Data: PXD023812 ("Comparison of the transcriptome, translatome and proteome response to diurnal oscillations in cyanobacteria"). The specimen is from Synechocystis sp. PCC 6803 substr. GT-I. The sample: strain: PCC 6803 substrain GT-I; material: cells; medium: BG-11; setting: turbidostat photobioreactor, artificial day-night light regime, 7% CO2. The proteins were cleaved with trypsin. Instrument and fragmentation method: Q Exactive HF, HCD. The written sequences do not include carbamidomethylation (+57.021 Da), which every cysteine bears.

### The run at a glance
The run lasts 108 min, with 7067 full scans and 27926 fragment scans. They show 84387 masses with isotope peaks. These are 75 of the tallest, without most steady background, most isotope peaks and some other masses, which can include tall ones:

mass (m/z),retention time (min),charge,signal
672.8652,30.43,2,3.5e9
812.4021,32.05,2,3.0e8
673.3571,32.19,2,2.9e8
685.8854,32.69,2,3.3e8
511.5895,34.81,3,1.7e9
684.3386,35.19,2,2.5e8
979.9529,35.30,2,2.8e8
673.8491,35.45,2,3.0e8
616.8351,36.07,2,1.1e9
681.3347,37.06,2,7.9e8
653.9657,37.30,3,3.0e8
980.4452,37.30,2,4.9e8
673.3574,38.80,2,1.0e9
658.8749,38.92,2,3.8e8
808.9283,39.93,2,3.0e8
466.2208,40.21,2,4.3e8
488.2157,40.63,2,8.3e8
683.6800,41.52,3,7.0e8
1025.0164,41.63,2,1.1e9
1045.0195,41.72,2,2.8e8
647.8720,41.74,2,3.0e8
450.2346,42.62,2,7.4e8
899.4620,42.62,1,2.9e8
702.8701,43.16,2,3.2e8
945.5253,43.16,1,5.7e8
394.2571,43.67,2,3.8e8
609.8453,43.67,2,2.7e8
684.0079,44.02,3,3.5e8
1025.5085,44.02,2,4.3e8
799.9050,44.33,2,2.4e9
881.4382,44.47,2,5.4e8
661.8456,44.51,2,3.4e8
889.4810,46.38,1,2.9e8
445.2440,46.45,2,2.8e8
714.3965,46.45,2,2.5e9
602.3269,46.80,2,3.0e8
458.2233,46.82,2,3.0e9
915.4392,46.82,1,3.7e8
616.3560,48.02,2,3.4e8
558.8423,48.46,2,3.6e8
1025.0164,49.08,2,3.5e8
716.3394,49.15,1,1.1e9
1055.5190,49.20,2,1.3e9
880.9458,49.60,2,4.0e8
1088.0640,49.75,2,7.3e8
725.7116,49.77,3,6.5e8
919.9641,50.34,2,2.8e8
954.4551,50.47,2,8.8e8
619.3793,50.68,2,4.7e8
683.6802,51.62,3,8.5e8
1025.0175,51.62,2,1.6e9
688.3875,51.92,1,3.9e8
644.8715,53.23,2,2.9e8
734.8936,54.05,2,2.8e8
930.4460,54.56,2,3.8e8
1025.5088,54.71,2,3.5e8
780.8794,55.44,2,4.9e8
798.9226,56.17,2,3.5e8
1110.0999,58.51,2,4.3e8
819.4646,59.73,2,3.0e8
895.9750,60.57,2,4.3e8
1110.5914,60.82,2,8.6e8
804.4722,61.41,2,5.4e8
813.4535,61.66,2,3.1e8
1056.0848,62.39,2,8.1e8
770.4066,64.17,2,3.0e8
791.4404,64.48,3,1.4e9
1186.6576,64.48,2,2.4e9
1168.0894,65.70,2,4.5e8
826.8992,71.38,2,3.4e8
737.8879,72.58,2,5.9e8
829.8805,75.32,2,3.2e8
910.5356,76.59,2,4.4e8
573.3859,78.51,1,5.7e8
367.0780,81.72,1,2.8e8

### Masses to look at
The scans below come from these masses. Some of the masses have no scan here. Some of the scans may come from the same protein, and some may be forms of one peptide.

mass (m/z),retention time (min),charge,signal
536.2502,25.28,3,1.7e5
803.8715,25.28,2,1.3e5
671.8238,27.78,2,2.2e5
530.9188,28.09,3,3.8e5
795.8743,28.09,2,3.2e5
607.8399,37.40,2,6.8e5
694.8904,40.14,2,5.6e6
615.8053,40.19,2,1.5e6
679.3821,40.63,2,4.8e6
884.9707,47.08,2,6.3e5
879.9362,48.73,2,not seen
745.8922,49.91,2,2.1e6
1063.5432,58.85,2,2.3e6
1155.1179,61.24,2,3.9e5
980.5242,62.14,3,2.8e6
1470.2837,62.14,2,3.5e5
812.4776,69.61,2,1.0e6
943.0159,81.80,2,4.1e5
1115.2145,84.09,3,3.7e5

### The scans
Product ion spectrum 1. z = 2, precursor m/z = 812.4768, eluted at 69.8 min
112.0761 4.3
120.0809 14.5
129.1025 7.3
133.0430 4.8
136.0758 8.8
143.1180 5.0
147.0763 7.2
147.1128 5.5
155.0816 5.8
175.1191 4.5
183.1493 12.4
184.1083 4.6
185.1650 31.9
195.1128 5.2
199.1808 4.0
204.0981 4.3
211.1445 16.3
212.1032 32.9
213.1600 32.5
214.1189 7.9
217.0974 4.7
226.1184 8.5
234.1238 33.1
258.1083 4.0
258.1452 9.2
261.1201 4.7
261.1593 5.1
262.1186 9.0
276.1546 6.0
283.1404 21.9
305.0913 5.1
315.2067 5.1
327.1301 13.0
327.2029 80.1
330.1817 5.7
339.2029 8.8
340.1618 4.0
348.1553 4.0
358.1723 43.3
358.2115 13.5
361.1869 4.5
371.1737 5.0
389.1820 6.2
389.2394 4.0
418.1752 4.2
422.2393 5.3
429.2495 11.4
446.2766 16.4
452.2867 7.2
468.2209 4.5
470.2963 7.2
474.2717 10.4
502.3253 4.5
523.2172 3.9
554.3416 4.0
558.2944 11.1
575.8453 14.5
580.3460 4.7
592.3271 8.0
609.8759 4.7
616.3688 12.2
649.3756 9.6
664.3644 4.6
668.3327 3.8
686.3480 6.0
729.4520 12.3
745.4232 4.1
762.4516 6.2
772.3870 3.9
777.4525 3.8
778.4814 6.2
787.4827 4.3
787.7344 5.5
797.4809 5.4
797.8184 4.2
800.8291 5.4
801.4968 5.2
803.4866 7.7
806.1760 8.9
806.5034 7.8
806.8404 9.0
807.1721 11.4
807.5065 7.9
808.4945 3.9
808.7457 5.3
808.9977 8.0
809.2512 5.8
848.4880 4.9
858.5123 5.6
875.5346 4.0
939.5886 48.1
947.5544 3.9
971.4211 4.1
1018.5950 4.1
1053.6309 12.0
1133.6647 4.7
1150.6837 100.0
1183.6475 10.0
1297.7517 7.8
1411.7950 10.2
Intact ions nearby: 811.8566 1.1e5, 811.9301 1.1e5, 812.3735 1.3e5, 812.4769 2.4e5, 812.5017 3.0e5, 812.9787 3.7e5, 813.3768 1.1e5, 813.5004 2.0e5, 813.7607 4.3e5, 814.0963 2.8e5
Suggested sequence: LVNFPNPILNLLEK, probability 0.99
Assigned peaks: 1150.6837 is y10, 327.2029 is b3, 939.5886 is y8, 234.1238 is int NF-CO, 212.1032 is int PN, 213.1600 is b2, 185.1650 is a2, 446.2766 is a4, 211.1445 is int PI, 120.0809 is immonium F, 575.8453 is y10++, 183.1493 is int PI-CO, 729.4520 is y6, 616.3688 is y5, 1053.6309 is y9, 474.2717 is b4, 1411.7950 is y12, 649.3756 is y11++, 258.1452 is y2-H2O, 262.1186 is int NF, 214.1189 is int VN, 1297.7517 is y11, 129.1025 is y1-H2O, 470.2963 is y8++, 276.1546 is y2, 147.1128 is y1, 422.2393 is int PNPI, 1133.6647 is y10-NH3, 184.1083 is int PN-CO, 361.1869 is int VNF, 502.3253 is y4, 389.2394 is y3

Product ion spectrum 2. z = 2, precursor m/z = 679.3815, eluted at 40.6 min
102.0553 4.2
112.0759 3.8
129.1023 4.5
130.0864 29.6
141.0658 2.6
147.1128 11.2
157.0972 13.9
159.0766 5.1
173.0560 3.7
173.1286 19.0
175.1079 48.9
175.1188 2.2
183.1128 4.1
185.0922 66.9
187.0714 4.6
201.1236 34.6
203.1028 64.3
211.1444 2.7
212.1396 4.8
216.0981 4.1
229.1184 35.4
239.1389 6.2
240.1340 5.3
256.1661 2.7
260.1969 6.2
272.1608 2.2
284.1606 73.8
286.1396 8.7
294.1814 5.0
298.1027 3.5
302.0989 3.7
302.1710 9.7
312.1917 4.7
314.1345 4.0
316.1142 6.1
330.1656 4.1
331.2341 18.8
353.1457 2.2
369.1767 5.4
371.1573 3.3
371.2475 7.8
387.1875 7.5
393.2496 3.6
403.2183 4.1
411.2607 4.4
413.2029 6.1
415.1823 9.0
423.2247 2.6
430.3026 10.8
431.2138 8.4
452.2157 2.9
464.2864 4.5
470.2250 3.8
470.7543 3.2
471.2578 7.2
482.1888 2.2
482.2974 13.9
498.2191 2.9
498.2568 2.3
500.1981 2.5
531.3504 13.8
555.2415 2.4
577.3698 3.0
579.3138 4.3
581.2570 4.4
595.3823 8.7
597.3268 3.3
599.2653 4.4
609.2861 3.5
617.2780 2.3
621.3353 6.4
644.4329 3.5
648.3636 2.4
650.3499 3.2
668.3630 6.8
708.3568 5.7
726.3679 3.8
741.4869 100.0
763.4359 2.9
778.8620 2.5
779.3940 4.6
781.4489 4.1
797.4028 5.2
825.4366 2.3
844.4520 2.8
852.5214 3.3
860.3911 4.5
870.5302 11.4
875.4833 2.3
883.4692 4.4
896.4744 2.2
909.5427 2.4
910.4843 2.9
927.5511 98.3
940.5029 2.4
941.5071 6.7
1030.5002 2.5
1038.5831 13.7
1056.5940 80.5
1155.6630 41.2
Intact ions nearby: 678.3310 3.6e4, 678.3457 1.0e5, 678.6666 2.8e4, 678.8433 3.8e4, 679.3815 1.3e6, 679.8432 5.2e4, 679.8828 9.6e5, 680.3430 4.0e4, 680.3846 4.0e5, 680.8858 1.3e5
Suggested sequence: TTVEGEPLTVAIK, probability 0.99
Assigned peaks: 741.4869 is y7, 927.5511 is y9, 1056.5940 is y10, 284.1606 is b3-H2O, 185.0922 is b2-H2O, 203.1028 is b2, 175.1079 is a2, 1155.6630 is y11, 229.1184 is int VE, 201.1236 is int TV, 130.0864 is y1-NH3, 173.1286 is int TV-CO, 331.2341 is y3, 482.2974 is int PLTVA, 531.3504 is y5, 1038.5831 is y10-H2O, 870.5302 is y8, 147.1128 is y1, 430.3026 is y4, 302.1710 is b3, 286.1396 is int VEG, 595.3823 is int PLTVAI, 431.2138 is b4, 371.2475 is y7++, 387.1875 is int TVEG, 260.1969 is y2, 413.2029 is b4-H2O, 316.1142 is int EGE, 159.0766 is int EG-CO, 294.1814 is int PLT-H2O, 312.1917 is int PLT, 187.0714 is int EG, 129.1023 is y1-H2O, 599.2653 is b6-H2O, 411.2607 is int PLTV, 102.0553 is immonium E, 183.1128 is int TV-H2O, 403.2183 is a4, 330.1656 is int TVE, 470.2250 is b5-H2O, 644.4329 is y6, 298.1027 is int EGE-H2O, 852.5214 is y8-H2O, 211.1444 is int PL, 909.5427 is y9-H2O, 617.2780 is b6, 272.1608 is int TVA
Likely co-fragmented peptide: GDELPPGANMVVR/2 at m/z 677.84, with 173.0560 is b2, 175.1188 is y1, 302.0989 is b3, 415.1823 is b4, 609.2861 is b6, 940.5029 is y9

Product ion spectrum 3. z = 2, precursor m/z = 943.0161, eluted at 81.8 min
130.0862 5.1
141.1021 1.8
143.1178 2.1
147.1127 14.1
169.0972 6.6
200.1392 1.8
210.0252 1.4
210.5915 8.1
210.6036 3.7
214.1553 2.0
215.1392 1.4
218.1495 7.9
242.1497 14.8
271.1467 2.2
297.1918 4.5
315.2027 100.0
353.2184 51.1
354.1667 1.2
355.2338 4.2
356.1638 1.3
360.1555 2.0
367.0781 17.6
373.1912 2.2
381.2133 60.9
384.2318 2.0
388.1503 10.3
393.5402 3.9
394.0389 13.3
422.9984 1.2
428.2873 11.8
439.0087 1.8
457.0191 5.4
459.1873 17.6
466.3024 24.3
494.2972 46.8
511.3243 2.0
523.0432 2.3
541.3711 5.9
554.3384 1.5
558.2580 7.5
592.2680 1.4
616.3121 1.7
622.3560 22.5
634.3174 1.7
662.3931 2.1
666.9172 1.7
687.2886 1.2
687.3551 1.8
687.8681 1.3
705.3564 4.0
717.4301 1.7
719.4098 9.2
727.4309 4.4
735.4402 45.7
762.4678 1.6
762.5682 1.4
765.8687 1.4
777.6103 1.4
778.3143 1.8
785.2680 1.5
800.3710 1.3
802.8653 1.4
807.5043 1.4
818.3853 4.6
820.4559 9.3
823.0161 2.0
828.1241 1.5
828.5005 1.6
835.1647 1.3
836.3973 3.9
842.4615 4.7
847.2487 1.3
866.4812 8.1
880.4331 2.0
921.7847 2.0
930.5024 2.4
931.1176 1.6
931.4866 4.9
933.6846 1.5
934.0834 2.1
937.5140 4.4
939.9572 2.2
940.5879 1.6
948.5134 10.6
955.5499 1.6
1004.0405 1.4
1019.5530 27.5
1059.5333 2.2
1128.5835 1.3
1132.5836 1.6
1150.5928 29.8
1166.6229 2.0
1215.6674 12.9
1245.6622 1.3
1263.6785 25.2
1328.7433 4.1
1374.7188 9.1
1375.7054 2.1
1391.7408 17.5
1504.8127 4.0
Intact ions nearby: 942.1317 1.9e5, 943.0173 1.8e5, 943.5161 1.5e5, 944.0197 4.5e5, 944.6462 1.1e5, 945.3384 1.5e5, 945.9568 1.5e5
Suggested sequence: (pyro)-QVGLIQLMAQTGSFIPAK, probability 0.99
Assigned peaks: 315.2027 is y3, 381.2133 is b4, 353.2184 is a4, 494.2972 is b5, 735.4402 is b7, 1150.5928 is y11, 1019.5530 is y10, 1263.6785 is y12, 466.3024 is a5, 622.3560 is b6, 1391.7408 is y13, 242.1497 is int IQ, 147.1127 is y1, 428.2873 is y4, 948.5134 is y9, 820.4559 is y8, 719.4098 is y7, 1374.7188 is y13-NH3, 866.4812 is b8, 218.1495 is y2, 169.0972 is int PA, 130.0862 is y1-NH3, 931.4866 is y9-NH3, 297.1918 is y3-H2O, 937.5140 is b9, 355.2338 is int LIQ, 1504.8127 is y14, 930.5024 is y9-H2O, 373.1912 is int QLM, 662.3931 is y6, 214.1553 is int IQ-CO, 1166.6229 is b11, 141.1021 is int PA-CO, 200.1392 is y2-H2O, 717.4301 is b7-H2O, 1132.5836 is y11-H2O, 1245.6622 is y12-H2O

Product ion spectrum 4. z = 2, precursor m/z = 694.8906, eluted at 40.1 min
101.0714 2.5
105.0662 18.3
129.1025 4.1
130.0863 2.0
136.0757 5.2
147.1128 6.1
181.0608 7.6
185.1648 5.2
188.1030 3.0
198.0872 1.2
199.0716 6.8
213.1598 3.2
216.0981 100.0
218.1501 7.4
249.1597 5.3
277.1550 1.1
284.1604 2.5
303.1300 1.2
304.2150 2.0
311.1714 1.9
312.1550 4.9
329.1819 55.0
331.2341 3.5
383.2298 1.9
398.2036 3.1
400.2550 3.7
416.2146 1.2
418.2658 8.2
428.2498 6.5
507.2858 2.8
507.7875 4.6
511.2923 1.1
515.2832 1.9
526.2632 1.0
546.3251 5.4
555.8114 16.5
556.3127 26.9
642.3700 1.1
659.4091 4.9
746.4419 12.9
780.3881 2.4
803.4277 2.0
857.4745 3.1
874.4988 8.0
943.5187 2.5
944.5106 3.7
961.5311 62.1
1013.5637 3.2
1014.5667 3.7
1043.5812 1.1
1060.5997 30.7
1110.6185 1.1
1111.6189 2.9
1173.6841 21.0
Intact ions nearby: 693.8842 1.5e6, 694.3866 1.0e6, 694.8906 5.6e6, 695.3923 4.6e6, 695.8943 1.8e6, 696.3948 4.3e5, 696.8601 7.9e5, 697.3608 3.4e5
Suggested sequence: SQLVSQSLQSLAK, probability 0.99
Assigned peaks: 216.0981 is b2, 961.5311 is y9, 329.1819 is b3, 1060.5997 is y10, 1173.6841 is y11, 746.4419 is y7, 418.2658 is y4, 874.4988 is y8, 218.1501 is y2, 199.0716 is b2-NH3, 428.2498 is b4, 147.1128 is y1, 546.3251 is y5, 185.1648 is int LV-CO, 312.1550 is b3-NH3, 659.4091 is y6, 129.1025 is y1-H2O, 400.2550 is y4-H2O, 944.5106 is y9-NH3, 331.2341 is y3, 213.1598 is int LV, 857.4745 is y8-NH3, 188.1030 is a2, 101.0714 is immonium Q, 943.5187 is y9-H2O, 130.0863 is y1-NH3, 311.1714 is b3-H2O, 515.2832 is b5, 303.1300 is int SQS, 416.2146 is int SQSL, 198.0872 is b2-H2O, 1043.5812 is y10-NH3

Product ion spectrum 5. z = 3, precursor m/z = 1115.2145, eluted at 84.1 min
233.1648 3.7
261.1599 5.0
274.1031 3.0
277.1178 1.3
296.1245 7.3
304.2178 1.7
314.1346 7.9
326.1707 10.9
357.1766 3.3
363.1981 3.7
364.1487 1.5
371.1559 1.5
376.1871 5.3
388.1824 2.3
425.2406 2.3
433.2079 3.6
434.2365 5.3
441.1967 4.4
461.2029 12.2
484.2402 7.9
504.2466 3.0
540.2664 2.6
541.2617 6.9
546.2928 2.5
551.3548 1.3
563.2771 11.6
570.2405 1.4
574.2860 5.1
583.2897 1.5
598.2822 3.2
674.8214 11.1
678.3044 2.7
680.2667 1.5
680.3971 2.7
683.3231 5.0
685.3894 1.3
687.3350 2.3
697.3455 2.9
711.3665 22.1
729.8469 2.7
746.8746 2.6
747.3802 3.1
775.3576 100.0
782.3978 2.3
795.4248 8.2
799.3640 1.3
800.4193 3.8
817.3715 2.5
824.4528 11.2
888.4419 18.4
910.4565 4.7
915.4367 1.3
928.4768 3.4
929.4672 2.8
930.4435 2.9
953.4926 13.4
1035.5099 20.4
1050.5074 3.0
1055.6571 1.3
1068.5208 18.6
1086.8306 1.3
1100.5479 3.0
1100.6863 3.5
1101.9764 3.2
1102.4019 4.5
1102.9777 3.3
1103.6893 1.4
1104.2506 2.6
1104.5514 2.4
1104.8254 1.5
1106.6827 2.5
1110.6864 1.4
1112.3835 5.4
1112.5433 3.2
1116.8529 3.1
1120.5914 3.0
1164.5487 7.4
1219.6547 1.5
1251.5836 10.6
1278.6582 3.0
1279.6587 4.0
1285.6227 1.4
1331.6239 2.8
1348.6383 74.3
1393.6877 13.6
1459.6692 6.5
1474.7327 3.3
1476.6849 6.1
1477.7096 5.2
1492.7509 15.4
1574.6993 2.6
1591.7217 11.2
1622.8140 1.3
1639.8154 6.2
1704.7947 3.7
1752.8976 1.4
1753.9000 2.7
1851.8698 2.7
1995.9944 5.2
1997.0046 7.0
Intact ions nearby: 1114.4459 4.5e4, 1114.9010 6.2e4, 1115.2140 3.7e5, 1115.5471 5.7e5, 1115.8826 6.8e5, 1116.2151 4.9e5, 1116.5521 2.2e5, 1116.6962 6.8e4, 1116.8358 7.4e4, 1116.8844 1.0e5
Suggested sequence: TGDPLGGLLEDPLDVFLDQPSEFIPDEATSR, probability 0.99
Assigned peaks: 775.3576 is y7, 1348.6383 is y12, 711.3665 is b8, 1035.5099 is y9, 1068.5208 is b11, 888.4419 is y8, 1492.7509 is b15, 1393.6877 is b14, 953.4926 is b10, 461.2029 is int PSEF, 563.2771 is y5, 824.4528 is b9, 1591.7217 is y14, 674.8214 is y12++, 326.1707 is int DPL, 1251.5836 is y11, 484.2402 is b5, 314.1346 is int PSE, 1164.5487 is y10, 296.1245 is int PSE-H2O, 1997.0046 is b19 iso1, 541.2617 is b6, 1459.6692 is y13-NH3, 1639.8154 is b16, 1476.6849 is y13, 434.2365 is y4, 376.1871 is int FLD, 1995.9944 is b19, 574.2860 is int PSEFI, 261.1599 is int FL, 441.1967 is int DPLD, 1279.6587 is b13 iso1, 233.1648 is int FL-CO, 363.1981 is y3, 1704.7947 is y15, 357.1766 is int LDQ, 1474.7327 is b15-H2O, 598.2822 is b7, 1278.6582 is b13, 274.1031 is b3, 1050.5074 is b11-H2O, 504.2466 is int FLDQ, 678.3044 is y6, 1851.8698 is y16, 729.8469 is y13-H2O++, 1753.9000 is b17 iso1, 1574.6993 is y14-NH3, 388.1824 is y7++, 425.2406 is int PLDV, 364.1487 is int SEF, 371.1559 is b4, 1752.8976 is b17, 551.3548 is int PLGGLL, 685.3894 is int PLDVFL, 277.1178 is int EF

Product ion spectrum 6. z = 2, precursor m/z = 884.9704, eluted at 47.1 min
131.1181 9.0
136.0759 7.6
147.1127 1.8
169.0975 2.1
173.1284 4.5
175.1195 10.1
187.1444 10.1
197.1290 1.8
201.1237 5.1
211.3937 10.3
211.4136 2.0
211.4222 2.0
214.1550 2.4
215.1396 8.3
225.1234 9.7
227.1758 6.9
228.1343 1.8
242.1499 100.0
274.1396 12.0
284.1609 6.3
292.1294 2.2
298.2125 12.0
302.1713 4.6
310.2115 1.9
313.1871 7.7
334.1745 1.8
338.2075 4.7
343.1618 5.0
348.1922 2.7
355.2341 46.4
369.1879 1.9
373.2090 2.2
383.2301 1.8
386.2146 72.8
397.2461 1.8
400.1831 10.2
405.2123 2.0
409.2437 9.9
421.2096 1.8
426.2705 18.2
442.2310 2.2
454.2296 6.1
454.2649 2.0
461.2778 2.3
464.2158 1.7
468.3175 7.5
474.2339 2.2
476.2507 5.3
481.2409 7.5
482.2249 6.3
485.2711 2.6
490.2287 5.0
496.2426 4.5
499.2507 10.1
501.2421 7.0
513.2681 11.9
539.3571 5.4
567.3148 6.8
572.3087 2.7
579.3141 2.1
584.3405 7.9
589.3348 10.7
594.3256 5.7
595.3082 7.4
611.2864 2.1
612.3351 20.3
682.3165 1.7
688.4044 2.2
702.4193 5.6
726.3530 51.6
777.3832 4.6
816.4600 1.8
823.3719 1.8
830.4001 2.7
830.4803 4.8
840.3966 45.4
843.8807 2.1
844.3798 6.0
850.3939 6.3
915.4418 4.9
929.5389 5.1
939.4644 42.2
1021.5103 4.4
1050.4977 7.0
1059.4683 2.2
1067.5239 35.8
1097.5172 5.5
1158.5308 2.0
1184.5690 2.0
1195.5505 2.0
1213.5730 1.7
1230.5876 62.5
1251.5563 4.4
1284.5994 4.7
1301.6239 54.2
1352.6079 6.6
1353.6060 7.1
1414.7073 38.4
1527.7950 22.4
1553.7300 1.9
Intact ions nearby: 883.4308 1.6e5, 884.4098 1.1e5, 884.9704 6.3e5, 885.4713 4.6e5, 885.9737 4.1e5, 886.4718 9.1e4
Suggested sequence: LQILAYQVNPQDPNR, probability 0.99
Assigned peaks: 242.1499 is b2, 386.2146 is y3, 1230.5876 is y10, 1301.6239 is y11, 726.3530 is y6, 355.2341 is b3, 840.3966 is y7, 939.4644 is y8, 1414.7073 is y12, 1067.5239 is y9, 1527.7950 is y13, 426.2705 is int QILA, 298.2125 is int ILA, 175.1195 is y1, 225.1234 is b2-NH3, 136.0759 is immonium Y, 468.3175 is b4, 1050.4977 is y9-NH3, 501.2421 is y4, 227.1758 is int IL, 702.4193 is b6, 539.3571 is b5, 476.2507 is int LAYQ, 929.5389 is b8, 830.4803 is b7, 1284.5994 is y11-NH3, 338.2075 is b3-NH3, 348.1922 is int LAY, 214.1550 is a2, 461.2778 is int ILAY, 292.1294 is int YQ, 611.2864 is y5-H2O, 369.1879 is y3-NH3, 823.3719 is y7-NH3, 228.1343 is int QV

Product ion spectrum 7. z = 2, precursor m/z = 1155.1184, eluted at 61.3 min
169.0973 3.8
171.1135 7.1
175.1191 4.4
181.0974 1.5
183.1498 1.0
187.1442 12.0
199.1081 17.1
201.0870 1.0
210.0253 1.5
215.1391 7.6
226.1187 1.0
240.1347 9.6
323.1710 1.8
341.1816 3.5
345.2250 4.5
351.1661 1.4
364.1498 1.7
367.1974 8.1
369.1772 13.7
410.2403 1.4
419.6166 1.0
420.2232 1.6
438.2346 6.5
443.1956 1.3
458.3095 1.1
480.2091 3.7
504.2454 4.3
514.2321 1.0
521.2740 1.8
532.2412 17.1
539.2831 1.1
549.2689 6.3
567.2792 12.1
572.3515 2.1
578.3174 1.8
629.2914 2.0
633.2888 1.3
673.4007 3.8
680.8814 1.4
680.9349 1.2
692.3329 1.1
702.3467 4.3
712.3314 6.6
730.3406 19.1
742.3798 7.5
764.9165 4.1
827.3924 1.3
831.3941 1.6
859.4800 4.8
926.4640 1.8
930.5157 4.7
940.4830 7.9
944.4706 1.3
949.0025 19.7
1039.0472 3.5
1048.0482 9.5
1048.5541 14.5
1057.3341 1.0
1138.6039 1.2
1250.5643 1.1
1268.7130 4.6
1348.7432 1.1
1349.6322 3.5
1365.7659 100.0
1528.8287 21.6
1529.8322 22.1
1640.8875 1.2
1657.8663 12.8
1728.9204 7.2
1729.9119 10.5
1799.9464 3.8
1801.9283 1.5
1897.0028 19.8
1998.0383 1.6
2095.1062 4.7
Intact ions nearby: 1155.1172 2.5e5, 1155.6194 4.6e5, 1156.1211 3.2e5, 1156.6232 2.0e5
Suggested sequence: TIPTPAAEYPIPQAWTNLGIR, probability 0.99
Assigned peaks: 1365.7659 is y12, 1529.8322 is y13 iso1, 1528.8287 is y13, 1897.0028 is y17, 949.0025 is y17++, 532.2412 is int PAAEY, 199.1081 is int PT, 1048.5541 is y19++ iso1, 369.1772 is int PAAE, 1657.8663 is y14, 567.2792 is int PTPAAE, 187.1442 is a2, 1729.9119 is y15 iso1, 240.1347 is int PAA, 1048.0482 is y19++, 367.1974 is int PTPA, 940.4830 is y17-NH3++, 215.1391 is b2, 1728.9204 is y15, 171.1135 is int LG, 438.2346 is int PTPAA, 859.4800 is y7, 930.5157 is y8, 2095.1062 is y19, 1268.7130 is y11, 345.2250 is y3, 175.1191 is y1, 764.9165 is y13++, 1799.9464 is y16, 673.4007 is y6, 169.0973 is int PA, 1039.0472 is y19-H2O++, 341.1816 is int TPAA, 572.3515 is y5, 629.2914 is int PAAEYP, 926.4640 is b9-H2O, 578.3174 is y10++, 364.1498 is int AEY, 1998.0383 is y18, 181.0974 is int PT-H2O, 410.2403 is int IPQA, 944.4706 is b9, 1138.6039 is y10-NH3, 1348.7432 is y12-NH3, 458.3095 is y4, 201.0870 is int AE, 226.1187 is int PQ

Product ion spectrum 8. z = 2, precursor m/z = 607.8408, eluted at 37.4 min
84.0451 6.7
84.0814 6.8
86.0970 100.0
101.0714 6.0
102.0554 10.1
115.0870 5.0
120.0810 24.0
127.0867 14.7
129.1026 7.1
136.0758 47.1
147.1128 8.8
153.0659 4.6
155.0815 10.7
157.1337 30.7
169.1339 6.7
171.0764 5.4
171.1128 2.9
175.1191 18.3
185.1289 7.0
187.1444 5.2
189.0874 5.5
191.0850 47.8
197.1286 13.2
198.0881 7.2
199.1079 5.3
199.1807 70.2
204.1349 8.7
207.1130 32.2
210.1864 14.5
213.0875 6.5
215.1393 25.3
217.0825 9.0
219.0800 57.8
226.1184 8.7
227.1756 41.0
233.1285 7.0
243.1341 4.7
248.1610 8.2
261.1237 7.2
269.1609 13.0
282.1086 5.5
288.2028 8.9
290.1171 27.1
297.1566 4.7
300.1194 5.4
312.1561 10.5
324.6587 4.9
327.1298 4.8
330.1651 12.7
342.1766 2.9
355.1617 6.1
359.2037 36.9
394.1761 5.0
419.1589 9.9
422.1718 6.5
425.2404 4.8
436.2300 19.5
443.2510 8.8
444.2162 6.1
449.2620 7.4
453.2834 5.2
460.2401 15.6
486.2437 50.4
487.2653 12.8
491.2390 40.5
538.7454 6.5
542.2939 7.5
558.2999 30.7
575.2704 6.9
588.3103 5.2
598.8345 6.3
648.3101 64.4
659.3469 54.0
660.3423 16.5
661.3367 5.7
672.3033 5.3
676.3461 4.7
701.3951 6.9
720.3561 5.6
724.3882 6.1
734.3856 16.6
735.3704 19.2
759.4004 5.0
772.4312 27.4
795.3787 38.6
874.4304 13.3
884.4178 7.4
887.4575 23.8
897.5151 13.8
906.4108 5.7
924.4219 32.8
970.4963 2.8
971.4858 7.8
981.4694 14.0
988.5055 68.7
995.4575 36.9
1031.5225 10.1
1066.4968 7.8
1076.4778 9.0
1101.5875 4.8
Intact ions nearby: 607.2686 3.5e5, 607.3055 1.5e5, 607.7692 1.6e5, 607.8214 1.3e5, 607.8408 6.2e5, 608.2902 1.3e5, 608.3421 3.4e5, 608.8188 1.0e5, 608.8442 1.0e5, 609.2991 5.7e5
Suggested sequence: LLTDLTAQPSR, probability 0.99
Assigned peaks: 86.0970 is immonium L/I, 199.1807 is a2, 988.5055 is y9, 659.3469 is y6, 486.2437 is y9-NH3++, 227.1756 is b2, 359.2037 is y3, 558.2999 is y5, 772.4312 is y7, 887.4575 is y8, 175.1191 is y1, 487.2653 is y4, 330.1651 is int LTD, 312.1561 is int LTD-H2O, 443.2510 is b4, 971.4858 is y9-NH3, 542.2939 is y10-H2O++, 84.0451 is immonium Q-NH3, 598.8345 is prec-H2O++, 101.0714 is immonium Q, 425.2404 is b4-H2O, 1101.5875 is y10, 297.1566 is int AQP, 342.1766 is y3-NH3, 970.4963 is y9-H2O

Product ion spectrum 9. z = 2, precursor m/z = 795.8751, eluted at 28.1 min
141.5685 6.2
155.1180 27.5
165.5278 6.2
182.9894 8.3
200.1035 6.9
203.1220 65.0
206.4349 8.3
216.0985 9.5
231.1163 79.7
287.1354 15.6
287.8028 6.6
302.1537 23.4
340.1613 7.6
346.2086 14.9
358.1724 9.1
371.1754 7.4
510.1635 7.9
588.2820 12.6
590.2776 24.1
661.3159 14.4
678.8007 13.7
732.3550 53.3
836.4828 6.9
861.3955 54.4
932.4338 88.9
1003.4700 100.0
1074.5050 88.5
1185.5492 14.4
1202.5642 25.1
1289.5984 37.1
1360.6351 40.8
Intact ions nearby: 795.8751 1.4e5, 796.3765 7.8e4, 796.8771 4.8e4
Suggested sequence: VMASQAAAEAAEDQAK, probability 0.99
Assigned peaks: 1003.4700 is y10, 932.4338 is y9, 1074.5050 is y11, 231.1163 is b2, 203.1220 is a2, 861.3955 is y8, 732.3550 is y7, 1360.6351 is y14, 1289.5984 is y13, 1202.5642 is y12, 590.2776 is y5, 302.1537 is b3, 287.1354 is int ASQ, 346.2086 is y3, 1185.5492 is y12-NH3, 661.3159 is y6, 588.2820 is b6, 216.0985 is int SQ, 358.1724 is int ASQA, 371.1754 is b4-H2O, 200.1035 is int QA

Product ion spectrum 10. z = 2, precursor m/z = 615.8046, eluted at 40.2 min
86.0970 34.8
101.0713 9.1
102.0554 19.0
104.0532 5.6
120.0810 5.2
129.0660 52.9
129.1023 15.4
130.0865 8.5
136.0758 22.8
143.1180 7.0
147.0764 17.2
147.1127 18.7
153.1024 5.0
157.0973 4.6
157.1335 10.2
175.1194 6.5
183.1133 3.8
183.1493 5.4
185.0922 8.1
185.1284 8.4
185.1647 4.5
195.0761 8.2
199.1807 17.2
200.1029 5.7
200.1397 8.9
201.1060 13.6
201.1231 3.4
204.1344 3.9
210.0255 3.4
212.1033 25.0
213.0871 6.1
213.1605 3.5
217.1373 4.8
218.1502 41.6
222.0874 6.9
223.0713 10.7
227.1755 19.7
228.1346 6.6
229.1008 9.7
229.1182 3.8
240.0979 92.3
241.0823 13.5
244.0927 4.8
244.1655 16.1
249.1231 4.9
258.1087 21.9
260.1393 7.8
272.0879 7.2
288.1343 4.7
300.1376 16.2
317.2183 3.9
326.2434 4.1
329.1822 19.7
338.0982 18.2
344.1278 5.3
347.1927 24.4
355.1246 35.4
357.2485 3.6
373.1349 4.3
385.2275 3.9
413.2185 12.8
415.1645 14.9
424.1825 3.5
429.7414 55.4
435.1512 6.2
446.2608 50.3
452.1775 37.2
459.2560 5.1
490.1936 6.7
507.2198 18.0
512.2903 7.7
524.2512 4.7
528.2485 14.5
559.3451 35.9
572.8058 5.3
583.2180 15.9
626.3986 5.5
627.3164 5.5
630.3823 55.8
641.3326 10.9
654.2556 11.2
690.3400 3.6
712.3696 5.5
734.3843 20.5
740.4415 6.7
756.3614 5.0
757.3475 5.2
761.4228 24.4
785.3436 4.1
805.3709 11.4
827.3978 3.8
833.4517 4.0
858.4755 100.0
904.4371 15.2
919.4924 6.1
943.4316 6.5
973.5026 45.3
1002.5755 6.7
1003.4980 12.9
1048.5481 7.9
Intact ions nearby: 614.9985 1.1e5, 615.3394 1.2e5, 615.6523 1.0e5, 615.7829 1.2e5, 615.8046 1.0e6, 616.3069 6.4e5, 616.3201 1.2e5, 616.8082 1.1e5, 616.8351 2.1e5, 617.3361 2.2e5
Suggested sequence: EQDPMAIVEAK, probability 0.99
Assigned peaks: 858.4755 is y8, 240.0979 is b2-H2O, 630.3823 is y6, 429.7414 is y8++, 446.2608 is y4, 973.5026 is y9, 218.1502 is y2, 452.1775 is b4-H2O, 559.3451 is y5, 355.1246 is b3-H2O, 86.0970 is immonium L/I, 761.4228 is y7, 347.1927 is y3, 258.1087 is b2, 329.1822 is y3-H2O, 102.0554 is a1, 147.1127 is y1, 300.1376 is int PMA, 583.2180 is b5-H2O, 129.1023 is y1-H2O, 415.1645 is int DPMA, 201.1060 is int PM-CO, 241.0823 is b2-NH3, 413.2185 is int PMAI, 654.2556 is b6-H2O, 641.3326 is int PMAIVE, 157.1335 is int AI-CO, 229.1008 is int PM, 101.0713 is immonium Q, 200.1397 is y2-H2O, 130.0865 is y1-NH3, 185.1284 is int AI, 185.0922 is int DP-CO, 512.2903 is int PMAIV, 213.0871 is int DP, 104.0532 is immonium M, 344.1278 is int DPM, 244.0927 is int QD, 185.1647 is int IV-CO, 373.1349 is b3, 785.3436 is b7, 229.1182 is int VE, 213.1605 is int IV, 201.1231 is y2-NH3

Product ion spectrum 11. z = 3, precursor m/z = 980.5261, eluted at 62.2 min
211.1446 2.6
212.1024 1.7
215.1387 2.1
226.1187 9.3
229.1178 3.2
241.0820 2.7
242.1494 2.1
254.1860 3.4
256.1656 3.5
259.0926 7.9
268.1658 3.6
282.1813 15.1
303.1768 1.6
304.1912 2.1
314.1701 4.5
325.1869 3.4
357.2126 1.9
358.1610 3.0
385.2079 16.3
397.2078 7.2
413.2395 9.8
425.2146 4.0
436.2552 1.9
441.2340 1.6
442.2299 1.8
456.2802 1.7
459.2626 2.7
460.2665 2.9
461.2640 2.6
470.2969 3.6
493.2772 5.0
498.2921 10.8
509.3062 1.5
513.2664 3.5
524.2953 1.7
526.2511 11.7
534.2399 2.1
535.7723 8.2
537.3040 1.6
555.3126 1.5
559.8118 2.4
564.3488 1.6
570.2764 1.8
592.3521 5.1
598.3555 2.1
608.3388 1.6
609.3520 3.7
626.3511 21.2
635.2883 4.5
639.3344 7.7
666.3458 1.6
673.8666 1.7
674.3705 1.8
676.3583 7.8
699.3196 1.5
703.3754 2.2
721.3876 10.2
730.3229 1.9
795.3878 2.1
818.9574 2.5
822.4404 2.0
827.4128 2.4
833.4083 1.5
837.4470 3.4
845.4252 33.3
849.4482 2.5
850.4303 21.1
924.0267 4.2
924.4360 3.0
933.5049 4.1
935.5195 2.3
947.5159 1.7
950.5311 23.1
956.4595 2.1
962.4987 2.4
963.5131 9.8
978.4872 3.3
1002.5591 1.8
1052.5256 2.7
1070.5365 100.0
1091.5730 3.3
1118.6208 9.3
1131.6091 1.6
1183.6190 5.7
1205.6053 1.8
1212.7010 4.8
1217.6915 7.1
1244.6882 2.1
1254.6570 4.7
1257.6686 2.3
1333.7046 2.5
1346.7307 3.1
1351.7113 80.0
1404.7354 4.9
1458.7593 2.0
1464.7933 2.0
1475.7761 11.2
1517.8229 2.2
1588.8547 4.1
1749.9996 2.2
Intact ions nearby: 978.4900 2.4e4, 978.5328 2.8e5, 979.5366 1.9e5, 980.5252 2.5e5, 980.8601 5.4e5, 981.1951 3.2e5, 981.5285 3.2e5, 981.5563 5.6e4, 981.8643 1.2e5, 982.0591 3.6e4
Suggested sequence: ALAEIQPNLPAVEEIPAIPQPLTEEEK, probability 0.99
Assigned peaks: 1070.5365 is y9, 1351.7113 is y12, 845.4252 is y7, 950.5311 is b9, 626.3511 is b6, 385.2079 is b4, 282.1813 is int LPA, 526.2511 is int PAVEE, 1475.7761 is b14, 498.2921 is b5, 1118.6208 is b11, 226.1187 is int QP, 535.7723 is y9++, 259.0926 is int EE, 676.3583 is y12++, 639.3344 is int PAVEEI, 397.2078 is int PAVE, 1217.6915 is b12, 1183.6190 is y10, 493.2772 is int PNLPA, 1254.6570 is y11, 635.2883 is y5, 314.1701 is int LAE, 933.5049 is b9-NH3, 1588.8547 is b15, 268.1658 is int PAV, 470.2969 is a5, 256.1656 is b3, 325.1869 is int PNL, 837.4470 is b8, 229.1178 is int VE, 1346.7307 is b13, 358.1610 is int VEE, 1052.5256 is y9-H2O, 241.0820 is int EE-H2O, 211.1446 is int LP, 1333.7046 is y12-H2O, 827.4128 is y7-H2O, 598.3555 is a6, 242.1494 is int IQ, 534.2399 is y4, 215.1387 is int LT, 956.4595 is y8-NH3, 1458.7593 is b14-NH3, 1464.7933 is y13, 357.2126 is a4, 436.2552 is int IPQP, 442.2299 is int AEIQ, 570.2764 is int PLTEE, 212.1024 is int PN, 441.2340 is int PLTE, 608.3388 is b6-H2O, 666.3458 is int PQPLTE, 537.3040 is int PQPLT, 699.3196 is int PLTEEE
Likely co-fragmented peptide: GGAGSLIFDGENLLTIGTPK/2 at m/z 980.52, with 703.3754 is b8, 1257.6686 is y12, 1404.7354 is y13, 1517.8229 is y14

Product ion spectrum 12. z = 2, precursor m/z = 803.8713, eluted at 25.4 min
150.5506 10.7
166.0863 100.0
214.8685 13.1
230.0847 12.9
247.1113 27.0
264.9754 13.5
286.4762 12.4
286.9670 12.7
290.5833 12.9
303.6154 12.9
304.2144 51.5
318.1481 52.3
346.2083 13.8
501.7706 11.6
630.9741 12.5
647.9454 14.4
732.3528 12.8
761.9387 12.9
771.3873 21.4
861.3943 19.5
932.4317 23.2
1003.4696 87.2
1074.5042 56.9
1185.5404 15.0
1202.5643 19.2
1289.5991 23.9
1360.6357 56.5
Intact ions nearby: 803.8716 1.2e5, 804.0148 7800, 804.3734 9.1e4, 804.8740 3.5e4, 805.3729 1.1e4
Relative to scan 9, the neutral mass is about 15.99 Da heavier. Shared peaks include scan 9's y7, y8, y9, y10, y11, y12, y13 and y14. Moved by the same mass: that scan's b2 to 247.1113, b3 to 318.1481.
Suggested sequence: VM(ox)ASQAAAEAAEDQAK, probability 0.99
Assigned peaks: 1003.4696 is y10, 1074.5042 is y11, 1360.6357 is y14, 318.1481 is b3, 247.1113 is b2, 1289.5991 is y13, 932.4317 is y9, 861.3943 is y8, 1202.5643 is y12, 1185.5404 is y12-NH3, 346.2083 is y3, 732.3528 is y7

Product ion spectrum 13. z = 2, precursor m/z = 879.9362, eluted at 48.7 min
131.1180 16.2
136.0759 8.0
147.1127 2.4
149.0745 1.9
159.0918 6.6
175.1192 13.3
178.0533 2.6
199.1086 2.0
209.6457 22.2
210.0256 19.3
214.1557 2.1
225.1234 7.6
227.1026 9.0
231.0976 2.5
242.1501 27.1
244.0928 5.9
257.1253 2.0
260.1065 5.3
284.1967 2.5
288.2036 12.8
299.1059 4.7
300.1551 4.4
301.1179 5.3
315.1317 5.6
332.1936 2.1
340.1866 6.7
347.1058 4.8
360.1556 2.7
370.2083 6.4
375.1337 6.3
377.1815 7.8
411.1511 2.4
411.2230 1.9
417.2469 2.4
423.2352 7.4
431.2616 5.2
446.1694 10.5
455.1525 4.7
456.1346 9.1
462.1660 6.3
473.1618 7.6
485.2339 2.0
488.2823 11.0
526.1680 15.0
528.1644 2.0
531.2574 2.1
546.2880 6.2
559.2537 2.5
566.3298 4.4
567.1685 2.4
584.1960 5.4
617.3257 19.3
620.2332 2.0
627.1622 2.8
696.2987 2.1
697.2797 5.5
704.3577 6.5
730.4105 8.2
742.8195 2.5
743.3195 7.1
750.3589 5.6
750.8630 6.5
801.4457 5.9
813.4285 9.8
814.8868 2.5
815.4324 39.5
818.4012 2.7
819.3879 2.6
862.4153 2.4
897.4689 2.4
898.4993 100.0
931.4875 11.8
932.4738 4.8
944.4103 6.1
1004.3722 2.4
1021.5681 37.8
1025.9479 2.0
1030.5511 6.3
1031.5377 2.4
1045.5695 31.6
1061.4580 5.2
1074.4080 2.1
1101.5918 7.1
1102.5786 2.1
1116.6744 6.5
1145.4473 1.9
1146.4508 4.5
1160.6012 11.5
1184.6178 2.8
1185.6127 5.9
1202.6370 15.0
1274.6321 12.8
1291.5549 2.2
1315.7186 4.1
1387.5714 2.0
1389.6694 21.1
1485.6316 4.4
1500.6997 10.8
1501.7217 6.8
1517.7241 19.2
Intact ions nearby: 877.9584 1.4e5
Suggested sequence: LQQDNDFPALEAEIR, probability 0.99
Assigned peaks: 898.4993 is y8, 1045.5695 is y9, 242.1501 is b2, 1389.6694 is y12, 617.3257 is y5, 1517.7241 is y13, 175.1192 is y1, 1274.6321 is y11, 288.2036 is y2, 1160.6012 is y10, 488.2823 is y4, 1500.6997 is y13-NH3, 730.4105 is y6, 473.1618 is int QDND, 225.1234 is b2-NH3, 750.8630 is y13-H2O++ iso1, 370.2083 is b3, 244.0928 is int QD, 801.4457 is y7, 750.3589 is y13-H2O++, 697.2797 is b6-NH3, 360.1556 is int DFP, 814.8868 is y14-NH3++, 417.2469 is y3, 696.2987 is b6-H2O, 214.1557 is a2, 257.1253 is int QQ, 485.2339 is b4, 411.2230 is int PALE

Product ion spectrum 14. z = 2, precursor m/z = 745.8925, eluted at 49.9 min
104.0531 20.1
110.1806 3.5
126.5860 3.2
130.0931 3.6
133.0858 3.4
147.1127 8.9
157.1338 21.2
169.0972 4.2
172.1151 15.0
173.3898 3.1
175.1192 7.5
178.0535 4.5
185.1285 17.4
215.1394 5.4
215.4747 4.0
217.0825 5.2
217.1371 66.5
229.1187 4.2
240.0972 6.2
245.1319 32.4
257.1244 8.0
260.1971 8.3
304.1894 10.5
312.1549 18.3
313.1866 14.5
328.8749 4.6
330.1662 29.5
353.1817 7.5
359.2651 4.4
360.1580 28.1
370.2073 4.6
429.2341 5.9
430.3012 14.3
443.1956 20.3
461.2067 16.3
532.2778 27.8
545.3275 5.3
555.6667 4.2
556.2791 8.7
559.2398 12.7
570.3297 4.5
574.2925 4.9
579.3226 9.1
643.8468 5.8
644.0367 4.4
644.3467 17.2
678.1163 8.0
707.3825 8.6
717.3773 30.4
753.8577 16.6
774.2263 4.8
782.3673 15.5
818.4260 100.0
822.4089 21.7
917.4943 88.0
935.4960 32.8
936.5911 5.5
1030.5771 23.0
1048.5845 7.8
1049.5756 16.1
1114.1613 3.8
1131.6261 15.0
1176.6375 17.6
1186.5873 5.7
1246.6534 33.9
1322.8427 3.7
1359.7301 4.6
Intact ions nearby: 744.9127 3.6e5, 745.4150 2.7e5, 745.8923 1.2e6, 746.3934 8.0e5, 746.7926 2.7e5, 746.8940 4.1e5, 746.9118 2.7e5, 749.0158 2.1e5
Suggested sequence: MLDTLVTGDDAVLK, probability 0.99
Assigned peaks: 818.4260 is y8, 917.4943 is y9, 217.1371 is a2, 1246.6534 is y12, 245.1319 is b2, 717.3773 is y7, 330.1662 is int LDT, 360.1580 is b3, 1030.5771 is y10, 443.1956 is b4-H2O, 104.0531 is immonium M, 312.1549 is int LDT-H2O, 461.2067 is b4, 1131.6261 is y11, 430.3012 is y4, 147.1127 is y1, 556.2791 is b5-H2O, 260.1971 is y2, 429.2341 is int DTLV, 215.1394 is int TL, 545.3275 is y5, 217.0825 is int DT, 574.2925 is b5, 1359.7301 is y13, 359.2651 is y3, 229.1187 is int LD
Likely co-fragmented peptide: AIQQLLDQGLAYR/2 at m/z 744.91, with 175.1192 is y1, 185.1285 is b2, 313.1866 is b3, 579.3226 is y5, 707.3825 is y6, 822.4089 is y7, 935.4960 is y8, 1048.5845 is y9, 1176.6375 is y10

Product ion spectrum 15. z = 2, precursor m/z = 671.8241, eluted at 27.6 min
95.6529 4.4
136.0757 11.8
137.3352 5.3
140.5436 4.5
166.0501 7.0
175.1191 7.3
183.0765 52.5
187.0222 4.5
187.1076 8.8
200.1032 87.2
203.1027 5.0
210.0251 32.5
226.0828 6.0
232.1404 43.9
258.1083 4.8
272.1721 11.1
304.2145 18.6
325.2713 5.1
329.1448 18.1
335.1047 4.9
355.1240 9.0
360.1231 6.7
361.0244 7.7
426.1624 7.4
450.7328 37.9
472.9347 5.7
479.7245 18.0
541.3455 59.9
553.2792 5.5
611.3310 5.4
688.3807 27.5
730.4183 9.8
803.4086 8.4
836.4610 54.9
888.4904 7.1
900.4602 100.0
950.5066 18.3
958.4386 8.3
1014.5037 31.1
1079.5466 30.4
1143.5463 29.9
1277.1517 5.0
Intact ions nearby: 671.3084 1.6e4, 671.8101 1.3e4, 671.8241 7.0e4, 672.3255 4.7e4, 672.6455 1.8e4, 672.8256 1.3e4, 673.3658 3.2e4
Suggested sequence: AQENPDM(ox)PLVGR, probability 0.99
Assigned peaks: 900.4602 is y8, 200.1032 is b2, 541.3455 is y5, 836.4610 is y8-CH4SO, 183.0765 is b2-NH3, 232.1404 is y2, 450.7328 is y8++, 1014.5037 is y9, 1079.5466 is y10-CH4SO, 1143.5463 is y10, 688.3807 is y6, 950.5066 is y9-CH4SO, 329.1448 is b3, 803.4086 is y7, 426.1624 is b4-NH3, 175.1191 is y1, 360.1231 is int PDM(ox), 258.1083 is int QE

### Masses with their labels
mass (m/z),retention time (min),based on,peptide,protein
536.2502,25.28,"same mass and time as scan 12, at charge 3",VM(ox)ASQAAAEAAEDQAK,mutS
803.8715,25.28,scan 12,VM(ox)ASQAAAEAAEDQAK,mutS
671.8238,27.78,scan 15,AQENPDM(ox)PLVGR,pilJ
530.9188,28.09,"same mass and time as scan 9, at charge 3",VMASQAAAEAAEDQAK,mutS
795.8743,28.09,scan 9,VMASQAAAEAAEDQAK,mutS
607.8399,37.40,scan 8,LLTDLTAQPSR,raf1
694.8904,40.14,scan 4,SQLVSQSLQSLAK,pilJ
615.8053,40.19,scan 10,EQDPMAIVEAK,Sll0169 protein (Q55559)
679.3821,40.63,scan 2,TTVEGEPLTVAIK,pilJ
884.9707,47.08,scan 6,LQILAYQVNPQDPNR,Sll0169 protein (Q55559)
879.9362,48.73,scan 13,LQQDNDFPALEAEIR,Sll0169 protein (Q55559)
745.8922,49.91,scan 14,MLDTLVTGDDAVLK,ackA
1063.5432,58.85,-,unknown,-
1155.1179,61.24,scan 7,TIPTPAAEYPIPQAWTNLGIR,ackA
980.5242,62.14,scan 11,ALAEIQPNLPAVEEIPAIPQPLTEEEK,pilJ
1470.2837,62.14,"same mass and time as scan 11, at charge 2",ALAEIQPNLPAVEEIPAIPQPLTEEEK,pilJ
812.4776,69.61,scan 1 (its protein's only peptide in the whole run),LVNFPNPILNLLEK,mtfB (rests on one peptide)
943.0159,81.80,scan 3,(pyro)-QVGLIQLMAQTGSFIPAK,mutS
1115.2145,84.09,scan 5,TGDPLGGLLEDPLDVFLDQPSEFIPDEATSR,Sll0169 protein (Q55559)

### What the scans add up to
- Scans 2, 4, 11 and 15: 4 peptides of PilJ protein (pilJ, P73173). These scans cover residues 70-96, 474-498 and 926-938 of its 953 residues.
- Scans 3, 9 and 12: 2 peptides of DNA mismatch repair protein MutS (mutS, P73769). These scans cover residues 668-685 and 856-871 of its 878 residues.
- Scans 5, 6, 10 and 13: 4 peptides of Sll0169 protein (sll0169, Q55559). These scans cover residues 169-183, 286-296, 545-575 and 645-659 of its 714 residues.
- Scans 7 and 14: 2 peptides of Acetate kinase (ackA, P73162). These scans cover residues 74-87 and 163-183 of its 413 residues.